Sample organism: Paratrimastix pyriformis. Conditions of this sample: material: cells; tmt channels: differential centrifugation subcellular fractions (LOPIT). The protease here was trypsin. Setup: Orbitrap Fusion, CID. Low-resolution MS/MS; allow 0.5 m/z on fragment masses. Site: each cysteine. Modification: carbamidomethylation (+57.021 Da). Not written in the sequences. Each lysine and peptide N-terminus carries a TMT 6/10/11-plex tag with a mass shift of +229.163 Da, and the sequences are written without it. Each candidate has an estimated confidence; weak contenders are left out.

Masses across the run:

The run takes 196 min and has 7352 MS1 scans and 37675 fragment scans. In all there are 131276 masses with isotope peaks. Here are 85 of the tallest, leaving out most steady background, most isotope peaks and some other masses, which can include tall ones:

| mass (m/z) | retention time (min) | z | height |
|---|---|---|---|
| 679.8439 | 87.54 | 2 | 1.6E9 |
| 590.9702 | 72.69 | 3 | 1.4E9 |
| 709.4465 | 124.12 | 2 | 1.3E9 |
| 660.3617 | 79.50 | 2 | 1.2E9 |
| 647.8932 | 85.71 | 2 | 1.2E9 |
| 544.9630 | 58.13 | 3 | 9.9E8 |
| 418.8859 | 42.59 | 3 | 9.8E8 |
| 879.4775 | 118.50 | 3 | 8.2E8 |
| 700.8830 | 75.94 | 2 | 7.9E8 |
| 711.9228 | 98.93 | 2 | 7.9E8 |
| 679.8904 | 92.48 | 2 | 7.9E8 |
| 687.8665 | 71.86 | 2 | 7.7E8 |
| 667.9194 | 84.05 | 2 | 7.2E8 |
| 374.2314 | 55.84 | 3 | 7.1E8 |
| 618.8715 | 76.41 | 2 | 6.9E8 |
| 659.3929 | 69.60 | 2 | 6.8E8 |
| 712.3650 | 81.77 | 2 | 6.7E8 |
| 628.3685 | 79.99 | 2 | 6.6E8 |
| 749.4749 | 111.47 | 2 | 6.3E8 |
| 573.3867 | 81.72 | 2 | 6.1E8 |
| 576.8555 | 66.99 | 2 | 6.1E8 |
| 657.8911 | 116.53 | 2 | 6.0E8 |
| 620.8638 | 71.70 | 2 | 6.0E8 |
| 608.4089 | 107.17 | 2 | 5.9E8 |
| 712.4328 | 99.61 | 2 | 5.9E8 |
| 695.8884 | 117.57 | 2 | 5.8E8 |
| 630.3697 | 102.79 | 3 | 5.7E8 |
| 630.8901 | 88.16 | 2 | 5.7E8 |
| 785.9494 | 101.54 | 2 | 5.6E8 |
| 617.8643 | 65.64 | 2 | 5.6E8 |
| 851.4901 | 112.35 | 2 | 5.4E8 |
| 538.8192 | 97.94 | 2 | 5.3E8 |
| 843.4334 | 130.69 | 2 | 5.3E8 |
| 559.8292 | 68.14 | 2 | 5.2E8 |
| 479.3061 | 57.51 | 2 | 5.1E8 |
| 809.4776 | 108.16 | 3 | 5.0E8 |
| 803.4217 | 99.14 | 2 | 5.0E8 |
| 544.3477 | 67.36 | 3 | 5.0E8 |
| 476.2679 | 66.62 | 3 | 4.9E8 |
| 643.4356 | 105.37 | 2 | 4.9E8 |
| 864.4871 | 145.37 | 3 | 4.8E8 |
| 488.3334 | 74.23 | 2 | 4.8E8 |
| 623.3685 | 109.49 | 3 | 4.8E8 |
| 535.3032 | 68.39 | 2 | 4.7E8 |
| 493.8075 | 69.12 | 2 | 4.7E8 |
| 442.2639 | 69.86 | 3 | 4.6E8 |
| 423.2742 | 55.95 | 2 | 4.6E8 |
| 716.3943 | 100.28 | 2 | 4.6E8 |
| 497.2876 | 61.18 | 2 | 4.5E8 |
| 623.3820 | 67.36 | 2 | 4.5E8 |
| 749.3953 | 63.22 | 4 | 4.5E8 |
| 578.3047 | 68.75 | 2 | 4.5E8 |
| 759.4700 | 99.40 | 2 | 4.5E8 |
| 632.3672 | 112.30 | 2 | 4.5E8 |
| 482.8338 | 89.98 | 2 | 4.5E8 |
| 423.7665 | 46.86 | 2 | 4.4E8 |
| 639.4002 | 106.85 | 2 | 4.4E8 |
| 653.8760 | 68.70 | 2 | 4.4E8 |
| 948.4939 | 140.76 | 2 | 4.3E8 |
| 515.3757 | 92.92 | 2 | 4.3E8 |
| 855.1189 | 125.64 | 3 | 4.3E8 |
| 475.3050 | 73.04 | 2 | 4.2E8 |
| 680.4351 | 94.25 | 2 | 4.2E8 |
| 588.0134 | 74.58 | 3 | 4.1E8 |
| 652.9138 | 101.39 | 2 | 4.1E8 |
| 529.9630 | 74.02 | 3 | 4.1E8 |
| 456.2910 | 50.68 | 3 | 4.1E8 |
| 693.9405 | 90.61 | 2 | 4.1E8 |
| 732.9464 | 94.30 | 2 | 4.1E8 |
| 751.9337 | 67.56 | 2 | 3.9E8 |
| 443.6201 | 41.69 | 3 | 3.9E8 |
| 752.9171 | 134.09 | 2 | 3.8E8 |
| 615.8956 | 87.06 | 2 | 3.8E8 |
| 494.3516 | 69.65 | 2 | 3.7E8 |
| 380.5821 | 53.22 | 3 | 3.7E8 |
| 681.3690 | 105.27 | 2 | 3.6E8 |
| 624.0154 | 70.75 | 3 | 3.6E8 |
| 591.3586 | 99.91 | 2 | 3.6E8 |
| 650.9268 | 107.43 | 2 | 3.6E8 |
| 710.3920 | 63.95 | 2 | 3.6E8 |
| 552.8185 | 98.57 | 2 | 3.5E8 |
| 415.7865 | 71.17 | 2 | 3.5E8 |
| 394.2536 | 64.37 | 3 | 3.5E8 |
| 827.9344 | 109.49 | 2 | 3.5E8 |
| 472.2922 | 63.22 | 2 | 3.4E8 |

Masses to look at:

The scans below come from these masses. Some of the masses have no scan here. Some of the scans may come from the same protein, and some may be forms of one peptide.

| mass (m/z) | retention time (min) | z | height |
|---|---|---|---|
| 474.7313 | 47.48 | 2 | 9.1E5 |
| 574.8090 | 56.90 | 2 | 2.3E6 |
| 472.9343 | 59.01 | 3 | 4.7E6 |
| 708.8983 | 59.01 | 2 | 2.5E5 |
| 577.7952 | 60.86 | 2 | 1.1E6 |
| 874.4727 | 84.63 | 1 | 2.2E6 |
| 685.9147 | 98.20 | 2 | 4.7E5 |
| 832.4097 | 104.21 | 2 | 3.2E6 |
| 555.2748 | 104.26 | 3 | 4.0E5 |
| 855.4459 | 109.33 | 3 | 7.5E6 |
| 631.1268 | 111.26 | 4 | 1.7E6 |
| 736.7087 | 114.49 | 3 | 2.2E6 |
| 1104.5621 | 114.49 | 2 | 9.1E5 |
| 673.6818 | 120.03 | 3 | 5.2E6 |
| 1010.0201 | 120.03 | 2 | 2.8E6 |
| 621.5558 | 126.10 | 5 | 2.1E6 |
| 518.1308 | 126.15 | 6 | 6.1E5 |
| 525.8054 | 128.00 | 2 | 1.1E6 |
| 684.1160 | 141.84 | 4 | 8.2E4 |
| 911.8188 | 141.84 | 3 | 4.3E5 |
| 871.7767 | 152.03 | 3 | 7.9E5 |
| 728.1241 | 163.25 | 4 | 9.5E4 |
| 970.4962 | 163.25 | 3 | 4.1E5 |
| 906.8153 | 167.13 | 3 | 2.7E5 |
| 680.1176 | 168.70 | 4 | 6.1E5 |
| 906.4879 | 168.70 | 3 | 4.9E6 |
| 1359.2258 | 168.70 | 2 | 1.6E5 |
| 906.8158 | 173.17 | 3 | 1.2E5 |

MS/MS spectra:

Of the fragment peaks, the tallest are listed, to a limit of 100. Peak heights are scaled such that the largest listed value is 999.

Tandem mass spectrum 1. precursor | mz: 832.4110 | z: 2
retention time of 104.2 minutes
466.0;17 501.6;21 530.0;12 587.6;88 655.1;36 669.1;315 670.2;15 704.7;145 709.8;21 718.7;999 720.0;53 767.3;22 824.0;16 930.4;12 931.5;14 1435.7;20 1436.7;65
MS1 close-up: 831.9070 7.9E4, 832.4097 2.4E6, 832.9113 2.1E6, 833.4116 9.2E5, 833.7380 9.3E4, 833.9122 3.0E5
Sequence: AFGCAGHAGDYVPL
Probability: 98%
From: fructose-bisphosphate aldolase (FBA, A0SNW9)
Annotated peaks: 501.6 = b8++, 587.6 = b10++, 669.1 = b11++, 718.7 = b12++, 767.3 = b13++, 930.4 = b7+, 1435.7 = b12+

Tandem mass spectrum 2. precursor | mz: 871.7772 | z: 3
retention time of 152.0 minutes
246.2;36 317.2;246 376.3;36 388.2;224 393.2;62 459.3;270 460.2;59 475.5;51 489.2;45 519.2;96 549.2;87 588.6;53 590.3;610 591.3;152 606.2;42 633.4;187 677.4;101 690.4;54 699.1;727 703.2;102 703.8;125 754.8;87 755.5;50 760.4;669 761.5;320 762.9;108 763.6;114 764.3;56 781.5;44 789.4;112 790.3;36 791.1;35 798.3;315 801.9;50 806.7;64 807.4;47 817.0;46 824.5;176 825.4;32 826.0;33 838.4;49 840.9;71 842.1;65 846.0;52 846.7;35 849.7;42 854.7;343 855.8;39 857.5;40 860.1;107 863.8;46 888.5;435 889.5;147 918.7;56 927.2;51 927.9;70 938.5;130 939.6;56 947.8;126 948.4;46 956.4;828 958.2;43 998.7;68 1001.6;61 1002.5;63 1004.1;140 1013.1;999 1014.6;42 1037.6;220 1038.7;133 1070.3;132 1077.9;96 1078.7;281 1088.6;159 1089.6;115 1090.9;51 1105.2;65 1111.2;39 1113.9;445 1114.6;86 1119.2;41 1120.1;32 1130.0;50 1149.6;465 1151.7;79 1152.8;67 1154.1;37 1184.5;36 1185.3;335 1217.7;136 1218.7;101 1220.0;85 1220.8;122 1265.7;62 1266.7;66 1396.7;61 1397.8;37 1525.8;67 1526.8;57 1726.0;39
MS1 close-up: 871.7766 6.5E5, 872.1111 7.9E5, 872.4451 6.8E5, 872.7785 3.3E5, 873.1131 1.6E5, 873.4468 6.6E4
Sequence: YGVGAFNVNNMESLQGIMAAAAR
Probability: 99%
From: fructose-bisphosphate aldolase (FBA, A0SNW9)
Annotated peaks: 246.2 = y2+, 317.2 = y3+, 388.2 = y4+, 393.2 = b1+, 459.3 = y5+, 460.2 = y5+ M+1, 549.2 = b3+, 590.3 = y6+, 591.3 = y6+ M+1, 633.4 = b10++, 677.4 = b5+, 699.1 = b11++, 760.4 = y8+, 761.5 = y8+ M+1, 763.6 = b12++, 789.4 = y15++, 824.5 = b6+, 825.4 = b6+ M+1, 838.4 = y16++, 854.7 = b14-H2O++, 888.5 = y9+, 889.5 = y9+ M+1, 938.5 = b7+, 939.6 = b7+ M+1, 956.4 = b16++, 1001.6 = y10+, 1037.6 = b8+, 1038.7 = b8+ M+1, 1077.9 = b18++, 1088.6 = y11+, 1089.6 = y11+ M+1, 1111.2 = y22++, 1113.9 = b19++, 1151.7 = b9+, 1152.8 = b9+ M+1, 1217.7 = y12+, 1218.7 = y12+ M+1, 1220.0 = b22++, 1265.7 = b10+, 1396.7 = b11+, 1397.8 = b11+ M+1, 1525.8 = b12+, 1526.8 = b12+ M+1, 1726.0 = b14+

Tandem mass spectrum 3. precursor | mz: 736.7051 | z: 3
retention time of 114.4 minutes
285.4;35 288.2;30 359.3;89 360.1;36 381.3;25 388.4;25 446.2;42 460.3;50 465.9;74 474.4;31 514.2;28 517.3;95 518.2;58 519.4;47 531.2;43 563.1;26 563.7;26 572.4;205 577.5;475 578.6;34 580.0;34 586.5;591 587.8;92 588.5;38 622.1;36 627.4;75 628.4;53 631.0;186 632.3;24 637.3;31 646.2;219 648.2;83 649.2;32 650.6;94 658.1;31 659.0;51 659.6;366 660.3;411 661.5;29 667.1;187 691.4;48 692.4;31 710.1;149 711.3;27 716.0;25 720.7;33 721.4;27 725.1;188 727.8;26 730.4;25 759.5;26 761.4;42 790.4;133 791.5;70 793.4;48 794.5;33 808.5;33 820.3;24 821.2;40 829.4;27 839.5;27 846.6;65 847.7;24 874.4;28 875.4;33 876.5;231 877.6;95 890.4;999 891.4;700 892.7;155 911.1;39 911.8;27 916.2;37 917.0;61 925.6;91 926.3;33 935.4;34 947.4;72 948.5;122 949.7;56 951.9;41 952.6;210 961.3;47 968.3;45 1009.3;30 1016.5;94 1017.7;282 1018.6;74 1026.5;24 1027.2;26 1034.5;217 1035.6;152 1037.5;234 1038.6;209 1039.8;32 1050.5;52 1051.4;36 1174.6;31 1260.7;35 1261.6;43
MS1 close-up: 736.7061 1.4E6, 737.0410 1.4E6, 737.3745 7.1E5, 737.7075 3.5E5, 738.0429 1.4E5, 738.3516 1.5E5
Sequence: TSVMIDASHFPFEENVR
Probability: 99%
From: fructose-bisphosphate aldolase (FBA, A0SNW9)
Annotated peaks: 517.3 = b3+ or y4+, 577.5 = b9-H2O++, 586.5 = b9++, 587.8 = y9++, 646.2 = y5+, 648.2 = b4+, 649.2 = b4+ M+1, 660.3 = b10++, 667.1 = y11++, 761.4 = b5+, 793.4 = y6+, 876.5 = b6+, 877.6 = b6+ M+1, 890.4 = y7+, 891.4 = y7+ M+1, 947.4 = b7+, 1016.5 = b8-H2O+, 1017.7 = b16++, 1034.5 = b8+, 1035.6 = b8+ M+1, 1037.5 = y8+, 1174.6 = y9+, 1261.6 = y10+

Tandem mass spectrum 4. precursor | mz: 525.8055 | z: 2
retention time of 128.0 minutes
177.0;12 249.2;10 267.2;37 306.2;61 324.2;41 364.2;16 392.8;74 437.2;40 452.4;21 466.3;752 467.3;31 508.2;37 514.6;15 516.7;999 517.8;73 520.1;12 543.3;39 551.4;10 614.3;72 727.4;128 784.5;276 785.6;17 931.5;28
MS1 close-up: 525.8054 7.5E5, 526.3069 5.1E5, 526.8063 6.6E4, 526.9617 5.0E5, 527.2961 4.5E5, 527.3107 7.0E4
Sequence: EAIALGFT
Probability: 99%
From: fructose-bisphosphate aldolase (FBA, A0SNW9)
Annotated peaks: 249.2 = y2-H2O+, 267.2 = y2+, 306.2 = y3-H2O+, 324.2 = y3+, 437.2 = y4+, 508.2 = y5+, 516.7 = prec-H2O++, 543.3 = b3+, 614.3 = b4+, 727.4 = b5+, 784.5 = b6+, 785.6 = b6+ M+1, 931.5 = b7+

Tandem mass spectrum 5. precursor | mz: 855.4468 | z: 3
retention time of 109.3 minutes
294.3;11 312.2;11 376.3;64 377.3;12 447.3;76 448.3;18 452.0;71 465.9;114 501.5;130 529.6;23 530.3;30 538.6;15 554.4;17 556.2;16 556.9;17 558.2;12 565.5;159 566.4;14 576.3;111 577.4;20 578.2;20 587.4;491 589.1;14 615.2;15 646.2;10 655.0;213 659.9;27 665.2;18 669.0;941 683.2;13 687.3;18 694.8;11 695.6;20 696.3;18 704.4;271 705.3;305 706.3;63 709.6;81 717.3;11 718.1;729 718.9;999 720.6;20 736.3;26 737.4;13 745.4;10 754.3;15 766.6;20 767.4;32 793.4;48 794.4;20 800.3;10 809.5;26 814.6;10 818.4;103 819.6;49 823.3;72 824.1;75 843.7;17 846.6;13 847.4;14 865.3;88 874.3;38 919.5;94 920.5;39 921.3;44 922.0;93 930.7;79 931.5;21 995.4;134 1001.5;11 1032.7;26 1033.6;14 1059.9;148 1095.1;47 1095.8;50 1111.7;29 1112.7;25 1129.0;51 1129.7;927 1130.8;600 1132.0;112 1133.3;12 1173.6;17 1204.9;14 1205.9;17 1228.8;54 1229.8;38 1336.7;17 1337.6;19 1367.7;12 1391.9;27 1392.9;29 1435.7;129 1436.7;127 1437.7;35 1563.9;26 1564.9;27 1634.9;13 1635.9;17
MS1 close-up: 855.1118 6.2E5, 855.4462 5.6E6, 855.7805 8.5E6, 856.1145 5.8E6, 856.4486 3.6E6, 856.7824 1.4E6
Relative to scan 1, the neutral mass is about 900.51 Da heavier. Recurring here: that scan's b8++, b10++, b11++ and b12+.
Sequence: AFGCAGHAGDYVPLTLEEAK
Probability: 99%
From: fructose-bisphosphate aldolase (FBA, A0SNW9)
Annotated peaks: 376.3 = y1+, 377.3 = y1+ M+1, 447.3 = y2+, 465.9 = b7++, 501.5 = b8++, 565.5 = y8++, 576.3 = y3+, 577.4 = y3+ M+1, 578.2 = b10-H2O++, 587.4 = b10++, 659.9 = b11-H2O++, 669.0 = b11++, 705.3 = y4+, 706.3 = y4+ M+1, 709.6 = b12-H2O++, 718.1 = b12++, 736.3 = b5+, 737.4 = b5+ M+1, 793.4 = b6+, 794.4 = b6+ M+1, 818.4 = y5+, 819.6 = y5+ M+1, 823.3 = b14++, 919.5 = y6+, 920.5 = y6+ M+1, 995.4 = b17++, 1032.7 = y7+, 1033.6 = y7+ M+1, 1059.9 = b18++, 1095.1 = b19++, 1111.7 = y8-H2O+, 1129.7 = y8+, 1130.8 = y8+ M+1, 1228.8 = y9+, 1229.8 = y9+ M+1, 1391.9 = y10+, 1392.9 = y10+ M+1, 1435.7 = b12+, 1436.7 = b12+ M+1, 1563.9 = y12+, 1564.9 = y12+ M+1

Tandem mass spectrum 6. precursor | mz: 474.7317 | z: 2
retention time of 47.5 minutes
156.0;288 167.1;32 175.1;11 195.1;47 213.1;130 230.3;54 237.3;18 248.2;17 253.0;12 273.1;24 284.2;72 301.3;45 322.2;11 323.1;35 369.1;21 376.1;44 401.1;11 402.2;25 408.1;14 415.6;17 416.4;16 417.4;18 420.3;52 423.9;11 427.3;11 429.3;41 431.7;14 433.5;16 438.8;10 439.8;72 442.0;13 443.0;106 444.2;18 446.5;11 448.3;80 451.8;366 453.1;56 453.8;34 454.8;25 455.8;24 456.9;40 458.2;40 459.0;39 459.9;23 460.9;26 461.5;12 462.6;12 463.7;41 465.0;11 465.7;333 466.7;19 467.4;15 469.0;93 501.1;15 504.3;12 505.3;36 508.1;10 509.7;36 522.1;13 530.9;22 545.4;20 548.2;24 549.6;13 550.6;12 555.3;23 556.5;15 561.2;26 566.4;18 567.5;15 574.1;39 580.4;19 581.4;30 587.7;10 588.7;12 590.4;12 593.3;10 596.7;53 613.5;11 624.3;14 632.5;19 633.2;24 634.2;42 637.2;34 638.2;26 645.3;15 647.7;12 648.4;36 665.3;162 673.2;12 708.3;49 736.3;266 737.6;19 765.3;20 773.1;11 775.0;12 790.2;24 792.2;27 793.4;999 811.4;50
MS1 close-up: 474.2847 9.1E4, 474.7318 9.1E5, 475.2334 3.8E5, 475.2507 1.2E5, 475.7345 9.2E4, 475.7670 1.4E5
Sequence: AFGCAGH
Probability: 99%
From: fructose-bisphosphate aldolase (FBA, A0SNW9)
Annotated peaks: 156.0 = y1+, 195.1 = y2-H2O+, 213.1 = y2+, 273.1 = a1+, 284.2 = y3+, 301.3 = b1+, 420.3 = a2+, 448.3 = b2+, 465.7 = prec-H2O++, 505.3 = b3+, 665.3 = b4+, 736.3 = b5+, 793.4 = b6+

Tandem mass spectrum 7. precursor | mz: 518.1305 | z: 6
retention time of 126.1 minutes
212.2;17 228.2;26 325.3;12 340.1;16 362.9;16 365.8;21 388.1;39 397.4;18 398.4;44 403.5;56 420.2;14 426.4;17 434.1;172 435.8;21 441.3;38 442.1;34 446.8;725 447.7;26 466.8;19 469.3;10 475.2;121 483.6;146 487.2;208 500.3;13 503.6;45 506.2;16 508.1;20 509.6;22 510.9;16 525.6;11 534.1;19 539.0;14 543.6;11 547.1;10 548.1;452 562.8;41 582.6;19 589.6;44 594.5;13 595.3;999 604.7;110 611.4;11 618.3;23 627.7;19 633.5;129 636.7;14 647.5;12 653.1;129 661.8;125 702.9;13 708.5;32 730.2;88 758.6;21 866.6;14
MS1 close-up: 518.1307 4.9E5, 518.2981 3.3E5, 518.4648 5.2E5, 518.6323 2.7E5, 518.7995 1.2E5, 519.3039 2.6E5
Sequence: HLMLAAVELNPNIPVVLHLDHGDK
Probability: 95%
From: fructose-bisphosphate aldolase (FBA, A0SNW9)
Annotated peaks: 398.4 = b5++, 434.1 = b6++, 483.6 = b7++, 548.1 = y3+ or b8++, 562.8 = y13+++, 595.3 = y14+++, 604.7 = b9++, 633.5 = y15+++, 661.8 = b10++, 730.2 = y11++

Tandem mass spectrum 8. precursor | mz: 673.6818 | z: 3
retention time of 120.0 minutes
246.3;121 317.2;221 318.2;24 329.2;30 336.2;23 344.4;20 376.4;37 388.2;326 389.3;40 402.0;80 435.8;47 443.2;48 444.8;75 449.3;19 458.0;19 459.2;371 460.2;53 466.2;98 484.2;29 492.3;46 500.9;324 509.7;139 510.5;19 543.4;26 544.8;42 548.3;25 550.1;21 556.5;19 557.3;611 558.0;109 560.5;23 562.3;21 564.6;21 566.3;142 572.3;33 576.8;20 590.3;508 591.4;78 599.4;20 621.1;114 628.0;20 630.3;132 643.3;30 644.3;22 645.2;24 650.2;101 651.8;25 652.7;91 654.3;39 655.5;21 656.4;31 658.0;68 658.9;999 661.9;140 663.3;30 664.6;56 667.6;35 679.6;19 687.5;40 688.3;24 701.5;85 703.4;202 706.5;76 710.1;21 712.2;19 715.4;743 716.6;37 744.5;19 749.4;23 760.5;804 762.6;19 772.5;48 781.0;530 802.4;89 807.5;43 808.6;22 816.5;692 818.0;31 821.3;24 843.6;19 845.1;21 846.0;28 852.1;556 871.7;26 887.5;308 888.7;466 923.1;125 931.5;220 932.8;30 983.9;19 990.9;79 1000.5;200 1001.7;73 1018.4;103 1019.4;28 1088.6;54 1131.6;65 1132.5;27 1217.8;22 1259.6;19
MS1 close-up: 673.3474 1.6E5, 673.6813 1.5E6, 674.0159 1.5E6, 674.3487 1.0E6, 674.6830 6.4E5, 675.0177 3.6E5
Against scan 2, this peptide measures about 594.29 Da lighter. Shared peaks include that scan's y2+, y3+, y4+, y5+, y6+, y8+, y9+ and y11+. Moved by the same mass, divided by the ion's charge: scan 2's b7+ to 344.4 (b1+ here), b8+ to 443.2 (b2+ here), b11+ to 802.4 (b5+ here), b11++ to 402.0 (b5++ here), b12+ to 931.5 (b6+ here).
Sequence: NVNNMESLQGIMAAAAR
Probability: 99%
From: fructose-bisphosphate aldolase (FBA, A0SNW9)
Annotated peaks: 246.3 = y2+, 317.2 = y3+, 344.4 = b1+, 388.2 = y4+, 389.3 = y4+ M+1, 402.0 = b5++, 443.2 = b2+, 444.8 = y9++, 459.2 = y5+, 460.2 = y5+ M+1, 466.2 = b6++, 509.7 = b7++, 544.8 = y11++, 557.3 = b3+ or b8-H2O++, 566.3 = b8++, 572.3 = y6-H2O+, 590.3 = y6+, 591.4 = y6+ M+1, 630.3 = b9++, 658.9 = b10++, 703.4 = y7+, 715.4 = b11++, 760.5 = y8+, 781.0 = b12++, 802.4 = b5+, 816.5 = b13++, 852.1 = b14++, 887.5 = b15++, 888.7 = y9+, 923.1 = b16++, 931.5 = b6+, 1000.5 = b7-H2O+, 1018.4 = b7+, 1019.4 = b7+ M+1, 1088.6 = y11+, 1131.6 = b8+, 1132.5 = b8+ M+1, 1259.6 = b9+

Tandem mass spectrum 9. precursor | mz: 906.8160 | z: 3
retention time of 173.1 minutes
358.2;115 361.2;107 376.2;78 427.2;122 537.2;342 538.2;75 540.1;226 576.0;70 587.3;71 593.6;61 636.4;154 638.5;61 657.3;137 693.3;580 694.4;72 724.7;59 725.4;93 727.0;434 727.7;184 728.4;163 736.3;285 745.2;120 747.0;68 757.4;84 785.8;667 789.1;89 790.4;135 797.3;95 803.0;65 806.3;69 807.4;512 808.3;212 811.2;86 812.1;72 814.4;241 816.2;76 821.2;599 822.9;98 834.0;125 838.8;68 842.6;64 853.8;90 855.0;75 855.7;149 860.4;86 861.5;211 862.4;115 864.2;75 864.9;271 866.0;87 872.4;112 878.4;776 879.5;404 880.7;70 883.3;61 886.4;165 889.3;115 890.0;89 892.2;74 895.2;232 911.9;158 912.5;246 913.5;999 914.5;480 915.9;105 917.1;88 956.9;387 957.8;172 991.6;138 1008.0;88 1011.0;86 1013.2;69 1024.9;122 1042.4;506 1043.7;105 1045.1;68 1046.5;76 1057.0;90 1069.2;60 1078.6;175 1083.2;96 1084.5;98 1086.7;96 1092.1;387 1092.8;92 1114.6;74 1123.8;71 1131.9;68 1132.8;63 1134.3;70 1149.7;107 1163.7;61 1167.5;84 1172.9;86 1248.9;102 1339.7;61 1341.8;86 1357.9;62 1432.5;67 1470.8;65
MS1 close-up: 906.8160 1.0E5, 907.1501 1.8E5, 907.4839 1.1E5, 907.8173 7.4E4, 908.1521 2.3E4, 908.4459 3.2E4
Sequence: unknown

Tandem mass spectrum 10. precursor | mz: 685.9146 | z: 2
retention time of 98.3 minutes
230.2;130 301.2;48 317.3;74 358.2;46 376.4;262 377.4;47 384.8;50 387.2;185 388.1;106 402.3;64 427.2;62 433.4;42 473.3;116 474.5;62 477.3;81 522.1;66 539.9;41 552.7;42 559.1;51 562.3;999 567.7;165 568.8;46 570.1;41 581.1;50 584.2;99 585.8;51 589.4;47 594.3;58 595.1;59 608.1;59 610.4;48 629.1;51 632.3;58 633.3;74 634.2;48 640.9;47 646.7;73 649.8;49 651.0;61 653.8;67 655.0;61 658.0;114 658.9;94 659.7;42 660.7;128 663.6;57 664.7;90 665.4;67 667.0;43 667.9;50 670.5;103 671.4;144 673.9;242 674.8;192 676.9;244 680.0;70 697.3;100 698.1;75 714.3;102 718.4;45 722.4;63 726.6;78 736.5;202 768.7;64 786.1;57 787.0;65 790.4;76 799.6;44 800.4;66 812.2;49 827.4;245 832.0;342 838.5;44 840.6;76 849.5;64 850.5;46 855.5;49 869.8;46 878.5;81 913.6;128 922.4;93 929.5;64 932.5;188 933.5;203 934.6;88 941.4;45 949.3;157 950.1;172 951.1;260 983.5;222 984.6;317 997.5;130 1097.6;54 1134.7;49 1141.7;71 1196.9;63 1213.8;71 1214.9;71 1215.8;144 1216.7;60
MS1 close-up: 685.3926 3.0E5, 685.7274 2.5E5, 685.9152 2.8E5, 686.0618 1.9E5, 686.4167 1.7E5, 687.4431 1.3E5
Sequence: SAPVLATDLVR
Probability: 90%
From: fructose-bisphosphate aldolase (FBA, A0SNW9)
Annotated peaks: 317.3 = b1+, 387.2 = y3+, 584.2 = b4+, 676.9 = prec-H2O++, 697.3 = b5+, 983.5 = y9+, 984.6 = b8+, 1097.6 = b9+, 1196.9 = b10+

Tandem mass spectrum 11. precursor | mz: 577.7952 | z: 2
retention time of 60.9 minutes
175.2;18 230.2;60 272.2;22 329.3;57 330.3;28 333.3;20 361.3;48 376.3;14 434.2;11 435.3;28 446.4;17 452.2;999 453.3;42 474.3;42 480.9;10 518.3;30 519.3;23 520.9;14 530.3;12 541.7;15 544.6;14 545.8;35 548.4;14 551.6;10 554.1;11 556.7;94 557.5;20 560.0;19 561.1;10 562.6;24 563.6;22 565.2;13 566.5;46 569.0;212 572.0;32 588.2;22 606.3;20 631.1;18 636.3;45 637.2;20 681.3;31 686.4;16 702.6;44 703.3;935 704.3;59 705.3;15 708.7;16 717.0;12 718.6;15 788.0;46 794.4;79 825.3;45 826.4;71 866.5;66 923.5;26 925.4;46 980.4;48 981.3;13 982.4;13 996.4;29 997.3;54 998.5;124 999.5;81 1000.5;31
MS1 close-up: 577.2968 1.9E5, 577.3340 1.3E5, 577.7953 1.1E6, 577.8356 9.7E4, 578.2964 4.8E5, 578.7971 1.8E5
Sequence: MINDYGGR
Probability: 99%
From: fructose-bisphosphate aldolase (FBA, A0SNW9)
Annotated peaks: 175.2 = y1+, 272.2 = y3-NH3+, 333.3 = a1+, 361.3 = b1+, 435.3 = y4-NH3+, 452.2 = y4+, 453.3 = y4+ M+1, 474.3 = b2+, 569.0 = prec-H2O++, 681.3 = y6+, 703.3 = b4+, 704.3 = b4+ M+1, 794.4 = y7+, 866.5 = b5+, 923.5 = b6+, 980.4 = b7+, 981.3 = b7+ M+1

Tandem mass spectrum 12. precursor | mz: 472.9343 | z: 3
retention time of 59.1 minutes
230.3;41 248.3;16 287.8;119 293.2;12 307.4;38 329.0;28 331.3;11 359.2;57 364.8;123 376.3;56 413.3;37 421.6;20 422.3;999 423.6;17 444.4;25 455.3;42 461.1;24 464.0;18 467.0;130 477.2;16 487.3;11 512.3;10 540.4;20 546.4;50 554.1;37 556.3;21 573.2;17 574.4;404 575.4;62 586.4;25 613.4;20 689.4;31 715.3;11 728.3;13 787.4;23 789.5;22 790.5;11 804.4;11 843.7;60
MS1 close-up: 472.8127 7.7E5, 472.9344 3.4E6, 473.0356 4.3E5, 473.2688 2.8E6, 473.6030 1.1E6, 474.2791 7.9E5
Sequence: VFHDDPTK
Probability: 99%
From: fructose-bisphosphate aldolase (FBA, A0SNW9)
Annotated peaks: 287.8 = y3++, 307.4 = b3++, 329.0 = b1+, 359.2 = y1-NH3+, 364.8 = b4++, 376.3 = y1+, 413.3 = b5-H2O++, 422.3 = b5++, 467.0 = prec-H2O+++, 556.3 = y3-H2O+, 574.4 = y3+, 575.4 = y3+ M+1, 689.4 = y4+, 787.4 = y5-NH3+, 804.4 = y5+

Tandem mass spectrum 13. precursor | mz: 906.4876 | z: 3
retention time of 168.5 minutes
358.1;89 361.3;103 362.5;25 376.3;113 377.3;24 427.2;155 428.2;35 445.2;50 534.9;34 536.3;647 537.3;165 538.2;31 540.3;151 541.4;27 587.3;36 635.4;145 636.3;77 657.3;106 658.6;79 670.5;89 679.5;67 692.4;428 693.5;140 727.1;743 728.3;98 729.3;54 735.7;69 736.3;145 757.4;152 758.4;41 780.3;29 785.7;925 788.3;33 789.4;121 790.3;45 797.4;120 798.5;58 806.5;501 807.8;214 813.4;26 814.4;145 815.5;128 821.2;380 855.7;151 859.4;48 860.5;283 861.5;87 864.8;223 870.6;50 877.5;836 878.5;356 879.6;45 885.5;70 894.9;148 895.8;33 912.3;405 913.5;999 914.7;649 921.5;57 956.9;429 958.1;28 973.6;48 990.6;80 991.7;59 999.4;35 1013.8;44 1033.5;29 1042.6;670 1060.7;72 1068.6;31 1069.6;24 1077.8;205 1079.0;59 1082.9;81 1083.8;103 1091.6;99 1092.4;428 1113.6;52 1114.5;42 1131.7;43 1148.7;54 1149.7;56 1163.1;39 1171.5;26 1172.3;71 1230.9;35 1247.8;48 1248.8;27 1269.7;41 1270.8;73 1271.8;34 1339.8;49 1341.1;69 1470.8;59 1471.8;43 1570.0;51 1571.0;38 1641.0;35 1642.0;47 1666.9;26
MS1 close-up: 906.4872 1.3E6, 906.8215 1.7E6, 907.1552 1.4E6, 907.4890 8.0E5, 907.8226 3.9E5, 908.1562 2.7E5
Sequence: MPEAVGVPMESIVASIANGVCK
Probability: 99%
From: fructose-bisphosphate aldolase (FBA, A0SNW9)
Annotated peaks: 361.3 = b1+, 362.5 = b1+ M+1, 376.3 = y1+, 377.3 = y1+ M+1, 536.3 = y2+, 537.3 = y2+ M+1, 587.3 = b3+, 635.4 = y3+, 636.3 = y3+ M+1, 670.5 = b11-H2O++, 679.5 = b11++, 692.4 = y4+, 693.5 = y4+ M+1, 727.1 = b12-H2O++, 736.3 = b12++, 757.4 = b5+, 758.4 = b5+ M+1, 785.7 = b13++, 789.4 = y13++ or y5-NH3+, 797.4 = b6-NH3+, 798.5 = b6-NH3+ M+1, 806.5 = y5+, 814.4 = b6+, 821.2 = b14++, 855.7 = b15-H2O++, 860.5 = y6-NH3+, 861.5 = y6-NH3+ M+1, 864.8 = b15++, 877.5 = y6+, 878.5 = y6+ M+1, 885.5 = a7+, 912.3 = b16-H2O++, 913.5 = b7+, 914.7 = b7+ M+1, 956.9 = b17++, 990.6 = y7+, 991.7 = y7+ M+1, 1091.6 = b20++, 1148.7 = y9+, 1247.8 = y10+, 1248.8 = y10+ M+1, 1470.8 = b12+, 1471.8 = b12+ M+1, 1570.0 = b13+, 1571.0 = b13+ M+1, 1641.0 = b14+

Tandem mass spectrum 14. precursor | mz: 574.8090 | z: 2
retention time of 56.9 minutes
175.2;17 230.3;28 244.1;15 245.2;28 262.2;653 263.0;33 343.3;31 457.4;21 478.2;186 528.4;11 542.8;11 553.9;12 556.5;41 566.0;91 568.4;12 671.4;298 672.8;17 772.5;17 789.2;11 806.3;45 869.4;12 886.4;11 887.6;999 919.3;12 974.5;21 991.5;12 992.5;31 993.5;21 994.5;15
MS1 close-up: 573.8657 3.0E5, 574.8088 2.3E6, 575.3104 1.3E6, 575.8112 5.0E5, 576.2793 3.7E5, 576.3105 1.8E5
Sequence: INVDTDSR
Probability: 99%
From: fructose-bisphosphate aldolase (FBA, A0SNW9)
Annotated peaks: 175.2 = y1+, 245.2 = y2-NH3+, 262.2 = y2+, 343.3 = b1+, 457.4 = b2+, 478.2 = y4+, 528.4 = a3+, 556.5 = b3+, 566.0 = prec-H2O++, 671.4 = b4+, 772.5 = b5+, 806.3 = y7+, 887.6 = b6+, 974.5 = b7+

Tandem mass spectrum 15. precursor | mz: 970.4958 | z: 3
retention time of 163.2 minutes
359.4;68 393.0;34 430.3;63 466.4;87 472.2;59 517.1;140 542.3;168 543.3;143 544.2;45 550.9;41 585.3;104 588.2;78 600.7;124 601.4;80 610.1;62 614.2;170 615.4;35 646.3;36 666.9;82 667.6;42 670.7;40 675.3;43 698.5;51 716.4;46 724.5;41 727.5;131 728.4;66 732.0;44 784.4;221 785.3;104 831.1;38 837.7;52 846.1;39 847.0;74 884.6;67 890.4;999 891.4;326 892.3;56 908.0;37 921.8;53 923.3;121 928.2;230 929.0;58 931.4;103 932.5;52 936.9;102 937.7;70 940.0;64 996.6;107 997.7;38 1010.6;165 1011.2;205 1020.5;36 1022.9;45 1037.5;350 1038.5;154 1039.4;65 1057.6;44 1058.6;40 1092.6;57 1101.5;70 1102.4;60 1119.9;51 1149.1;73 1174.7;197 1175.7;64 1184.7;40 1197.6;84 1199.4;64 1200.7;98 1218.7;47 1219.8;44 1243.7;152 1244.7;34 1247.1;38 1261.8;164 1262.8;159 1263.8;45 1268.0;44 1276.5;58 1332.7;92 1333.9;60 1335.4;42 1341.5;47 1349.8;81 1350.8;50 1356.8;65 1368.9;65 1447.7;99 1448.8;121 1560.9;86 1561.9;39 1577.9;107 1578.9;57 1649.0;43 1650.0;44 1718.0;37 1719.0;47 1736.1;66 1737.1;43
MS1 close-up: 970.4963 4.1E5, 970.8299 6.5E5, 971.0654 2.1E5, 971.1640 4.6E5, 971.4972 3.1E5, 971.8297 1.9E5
Against scan 3, this peptide measures about 701.37 Da heavier. The peaks in common include scan 3's y5+, y7+, y8+, y9+ and y11++. Shifted by that mass, divided by the ion's charge: that scan's b4+ to 1349.8 (b11+ here), b6+ to 1577.9 (b13+ here), b7+ to 1649.0 (b14+ here), b8+ to 1736.1 (b15+ here), b9++ to 936.9 (b16++ here).
Sequence: EAIALGFTSVMIDASHFPFEENVR
Probability: 99%
From: fructose-bisphosphate aldolase (FBA, A0SNW9)
Annotated peaks: 359.4 = b1+, 430.3 = b2+, 466.4 = b7++, 517.1 = y4+, 614.2 = b4+, 615.4 = b4+ M+1, 646.3 = y5+, 666.9 = y11++, 724.5 = y12++, 727.5 = b5+, 728.4 = b5+ M+1, 732.0 = b12++, 784.4 = b6+, 785.3 = b6+ M+1, 890.4 = y7+, 891.4 = y7+ M+1, 928.2 = b16-H2O++, 931.4 = b7+, 932.5 = b7+ M+1, 936.9 = b16++, 1010.6 = b17++, 1037.5 = y8+, 1038.5 = y8+ M+1, 1174.7 = y9+, 1175.7 = y9+ M+1, 1200.7 = b10-H2O+, 1218.7 = b10+, 1219.8 = b10+ M+1, 1261.8 = b21++ or y10+, 1332.7 = y11+, 1349.8 = b11+, 1350.8 = b11+ M+1, 1447.7 = y12+, 1560.9 = y13+, 1561.9 = y13+ M+1, 1577.9 = b13+, 1578.9 = b13+ M+1, 1649.0 = b14+, 1650.0 = b14+ M+1, 1736.1 = b15+, 1737.1 = b15+ M+1

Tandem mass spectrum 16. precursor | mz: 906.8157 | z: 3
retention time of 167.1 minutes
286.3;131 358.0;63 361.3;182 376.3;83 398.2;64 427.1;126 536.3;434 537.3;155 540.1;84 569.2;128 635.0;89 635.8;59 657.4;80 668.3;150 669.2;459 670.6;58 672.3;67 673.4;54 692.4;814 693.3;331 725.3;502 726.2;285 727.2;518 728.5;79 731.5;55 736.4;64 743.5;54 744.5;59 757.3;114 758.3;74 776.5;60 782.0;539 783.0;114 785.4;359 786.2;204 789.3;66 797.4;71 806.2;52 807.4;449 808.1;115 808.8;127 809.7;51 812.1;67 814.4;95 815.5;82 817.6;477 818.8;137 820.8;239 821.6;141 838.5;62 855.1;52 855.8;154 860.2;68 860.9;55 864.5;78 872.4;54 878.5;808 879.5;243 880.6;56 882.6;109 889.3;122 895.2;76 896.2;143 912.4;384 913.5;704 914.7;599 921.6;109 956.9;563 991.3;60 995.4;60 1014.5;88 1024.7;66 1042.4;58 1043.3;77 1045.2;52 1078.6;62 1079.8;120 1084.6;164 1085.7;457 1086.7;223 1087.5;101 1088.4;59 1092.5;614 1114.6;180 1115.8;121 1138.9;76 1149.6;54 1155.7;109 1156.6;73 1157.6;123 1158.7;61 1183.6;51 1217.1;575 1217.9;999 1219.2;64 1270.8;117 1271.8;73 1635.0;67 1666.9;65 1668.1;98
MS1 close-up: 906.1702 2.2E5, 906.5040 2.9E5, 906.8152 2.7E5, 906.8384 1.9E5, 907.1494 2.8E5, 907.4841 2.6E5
Compared with scan 13, the neutral mass is about 0.98 Da heavier. The peaks in common include scan 13's b7+, b13++, b14++, b15++, b17++, y1+, y2+ and y4+.
Sequence: MPEAVGVPMESIVASIAN[Deamidated]GVCK
Probability: 98%
From: fructose-bisphosphate aldolase (FBA, A0SNW9)
Annotated peaks: 361.3 = b1+, 376.3 = y1+, 536.3 = y2+, 537.3 = y2+ M+1, 569.2 = b3-H2O+, 692.4 = y4+, 693.3 = y4+ M+1, 725.3 = y12++, 757.3 = b5+, 776.5 = b13-H2O++, 785.4 = b13++, 807.4 = y5+, 812.1 = b14-H2O++, 814.4 = b6+, 820.8 = b14++, 855.1 = y14++, 864.5 = b15++, 878.5 = y6+, 879.5 = y6+ M+1, 913.5 = b7+, 956.9 = b17++, 1014.5 = b18++, 1042.4 = b19++, 1078.6 = y8+, 1092.5 = b20++, 1149.6 = y9+, 1270.8 = b10+, 1271.8 = b10+ M+1

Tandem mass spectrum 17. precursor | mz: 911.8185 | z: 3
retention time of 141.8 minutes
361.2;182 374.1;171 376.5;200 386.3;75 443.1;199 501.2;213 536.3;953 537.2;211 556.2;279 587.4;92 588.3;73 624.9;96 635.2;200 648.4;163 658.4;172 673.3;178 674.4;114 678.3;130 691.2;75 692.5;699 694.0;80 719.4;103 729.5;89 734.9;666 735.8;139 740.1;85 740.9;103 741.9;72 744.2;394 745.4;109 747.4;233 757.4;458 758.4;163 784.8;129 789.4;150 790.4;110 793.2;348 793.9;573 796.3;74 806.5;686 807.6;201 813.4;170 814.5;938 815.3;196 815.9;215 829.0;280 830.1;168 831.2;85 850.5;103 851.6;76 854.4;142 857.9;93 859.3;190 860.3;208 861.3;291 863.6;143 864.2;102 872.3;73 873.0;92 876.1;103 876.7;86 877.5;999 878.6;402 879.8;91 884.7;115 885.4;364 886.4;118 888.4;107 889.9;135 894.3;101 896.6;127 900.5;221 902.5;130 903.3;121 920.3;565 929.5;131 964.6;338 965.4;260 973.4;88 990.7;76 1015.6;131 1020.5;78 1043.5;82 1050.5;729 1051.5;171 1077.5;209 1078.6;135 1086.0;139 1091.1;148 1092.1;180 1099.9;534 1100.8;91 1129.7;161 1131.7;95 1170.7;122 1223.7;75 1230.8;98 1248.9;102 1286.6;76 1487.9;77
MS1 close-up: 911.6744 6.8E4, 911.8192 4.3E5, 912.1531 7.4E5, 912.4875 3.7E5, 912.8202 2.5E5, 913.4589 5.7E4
Relative to scan 13, the neutral mass is about 15.99 Da heavier. Shared peaks include that scan's b3+, b5+, b6+, y2+, y4+, y5+, y6+ and y7+. Moved by the same mass, divided by the ion's charge: scan 13's b12++ to 744.2, b13++ to 793.9, b14++ to 829.0, b17++ to 964.6, b20++ to 1099.9.
Sequence: MPEAVGVPM[Oxidation]ESIVASIANGVCK
Probability: 95%
From: fructose-bisphosphate aldolase (FBA, A0SNW9)
Annotated peaks: 361.2 = b1+, 536.3 = y2+, 537.2 = y2+ M+1, 587.4 = b3+, 658.4 = b4+, 692.5 = y4+, 734.9 = b12-H2O++, 744.2 = b12++, 757.4 = b5+, 758.4 = b5+ M+1, 793.9 = b13++, 796.3 = b6-H2O+, 806.5 = y5+, 807.6 = y5+ M+1, 814.5 = b6+, 815.3 = b6+ M+1, 829.0 = b14++, 863.6 = b15-H2O++, 872.3 = b15++, 877.5 = y6+, 878.6 = y6+ M+1, 964.6 = b17++, 990.7 = y7+, 1050.5 = b19++, 1077.5 = y8+, 1078.6 = y8+ M+1, 1099.9 = b20++, 1131.7 = y9-NH3+, 1170.7 = b21-H2O++, 1286.6 = b10+

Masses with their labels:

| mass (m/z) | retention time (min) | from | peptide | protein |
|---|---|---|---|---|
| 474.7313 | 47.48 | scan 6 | AFGCAGH | FBA |
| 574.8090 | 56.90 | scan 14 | INVDTDSR | FBA |
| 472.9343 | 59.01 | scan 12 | VFHDDPTK | FBA |
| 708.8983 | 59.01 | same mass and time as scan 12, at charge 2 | VFHDDPTK | FBA |
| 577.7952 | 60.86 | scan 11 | MINDYGGR | FBA |
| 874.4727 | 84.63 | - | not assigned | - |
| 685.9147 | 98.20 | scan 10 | SAPVLATDLVR | FBA |
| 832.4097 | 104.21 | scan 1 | AFGCAGHAGDYVPL | FBA |
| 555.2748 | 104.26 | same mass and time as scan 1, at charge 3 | AFGCAGHAGDYVPL | FBA |
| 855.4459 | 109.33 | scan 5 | AFGCAGHAGDYVPLTLEEAK | FBA |
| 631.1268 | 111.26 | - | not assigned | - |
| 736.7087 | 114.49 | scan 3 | TSVMIDASHFPFEENVR | FBA |
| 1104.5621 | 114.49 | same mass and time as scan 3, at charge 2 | TSVMIDASHFPFEENVR | FBA |
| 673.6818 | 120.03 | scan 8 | NVNNMESLQGIMAAAAR | FBA |
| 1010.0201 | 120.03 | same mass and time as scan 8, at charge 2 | NVNNMESLQGIMAAAAR | FBA |
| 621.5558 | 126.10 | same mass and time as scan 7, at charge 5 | HLMLAAVELNPNIPVVLHLDHGDK | FBA |
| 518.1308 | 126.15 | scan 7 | HLMLAAVELNPNIPVVLHLDHGDK | FBA |
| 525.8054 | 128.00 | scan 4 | EAIALGFT | FBA |
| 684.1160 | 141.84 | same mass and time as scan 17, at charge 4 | MPEAVGVPM[Oxidation]ESIVASIANGVCK | FBA |
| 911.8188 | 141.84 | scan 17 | MPEAVGVPM[Oxidation]ESIVASIANGVCK | FBA |
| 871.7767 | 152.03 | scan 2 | YGVGAFNVNNMESLQGIMAAAAR | FBA |
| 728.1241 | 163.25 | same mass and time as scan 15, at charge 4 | EAIALGFTSVMIDASHFPFEENVR | FBA |
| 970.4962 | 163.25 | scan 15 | EAIALGFTSVMIDASHFPFEENVR | FBA |
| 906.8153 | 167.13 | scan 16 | MPEAVGVPMESIVASIAN[Deamidated]GVCK | FBA |
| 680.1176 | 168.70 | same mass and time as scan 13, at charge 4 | MPEAVGVPMESIVASIANGVCK | FBA |
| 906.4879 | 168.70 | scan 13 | MPEAVGVPMESIVASIANGVCK | FBA |
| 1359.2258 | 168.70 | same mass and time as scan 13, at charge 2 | MPEAVGVPMESIVASIANGVCK | FBA |
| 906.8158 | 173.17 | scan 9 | not assigned | - |

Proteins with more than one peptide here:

- Scans 1, 2, 3, 4, 5, 6, 7, 8, 10, 11, 12, 13, 14, 15, 16 and 17: 14 peptides of fructose-bisphosphate aldolase (FBA, A0SNW9). These scans cover residues 18-40, 64-87, 93-116, 185-195, 220-257, 267-274 and 298-317 of its 323 residues.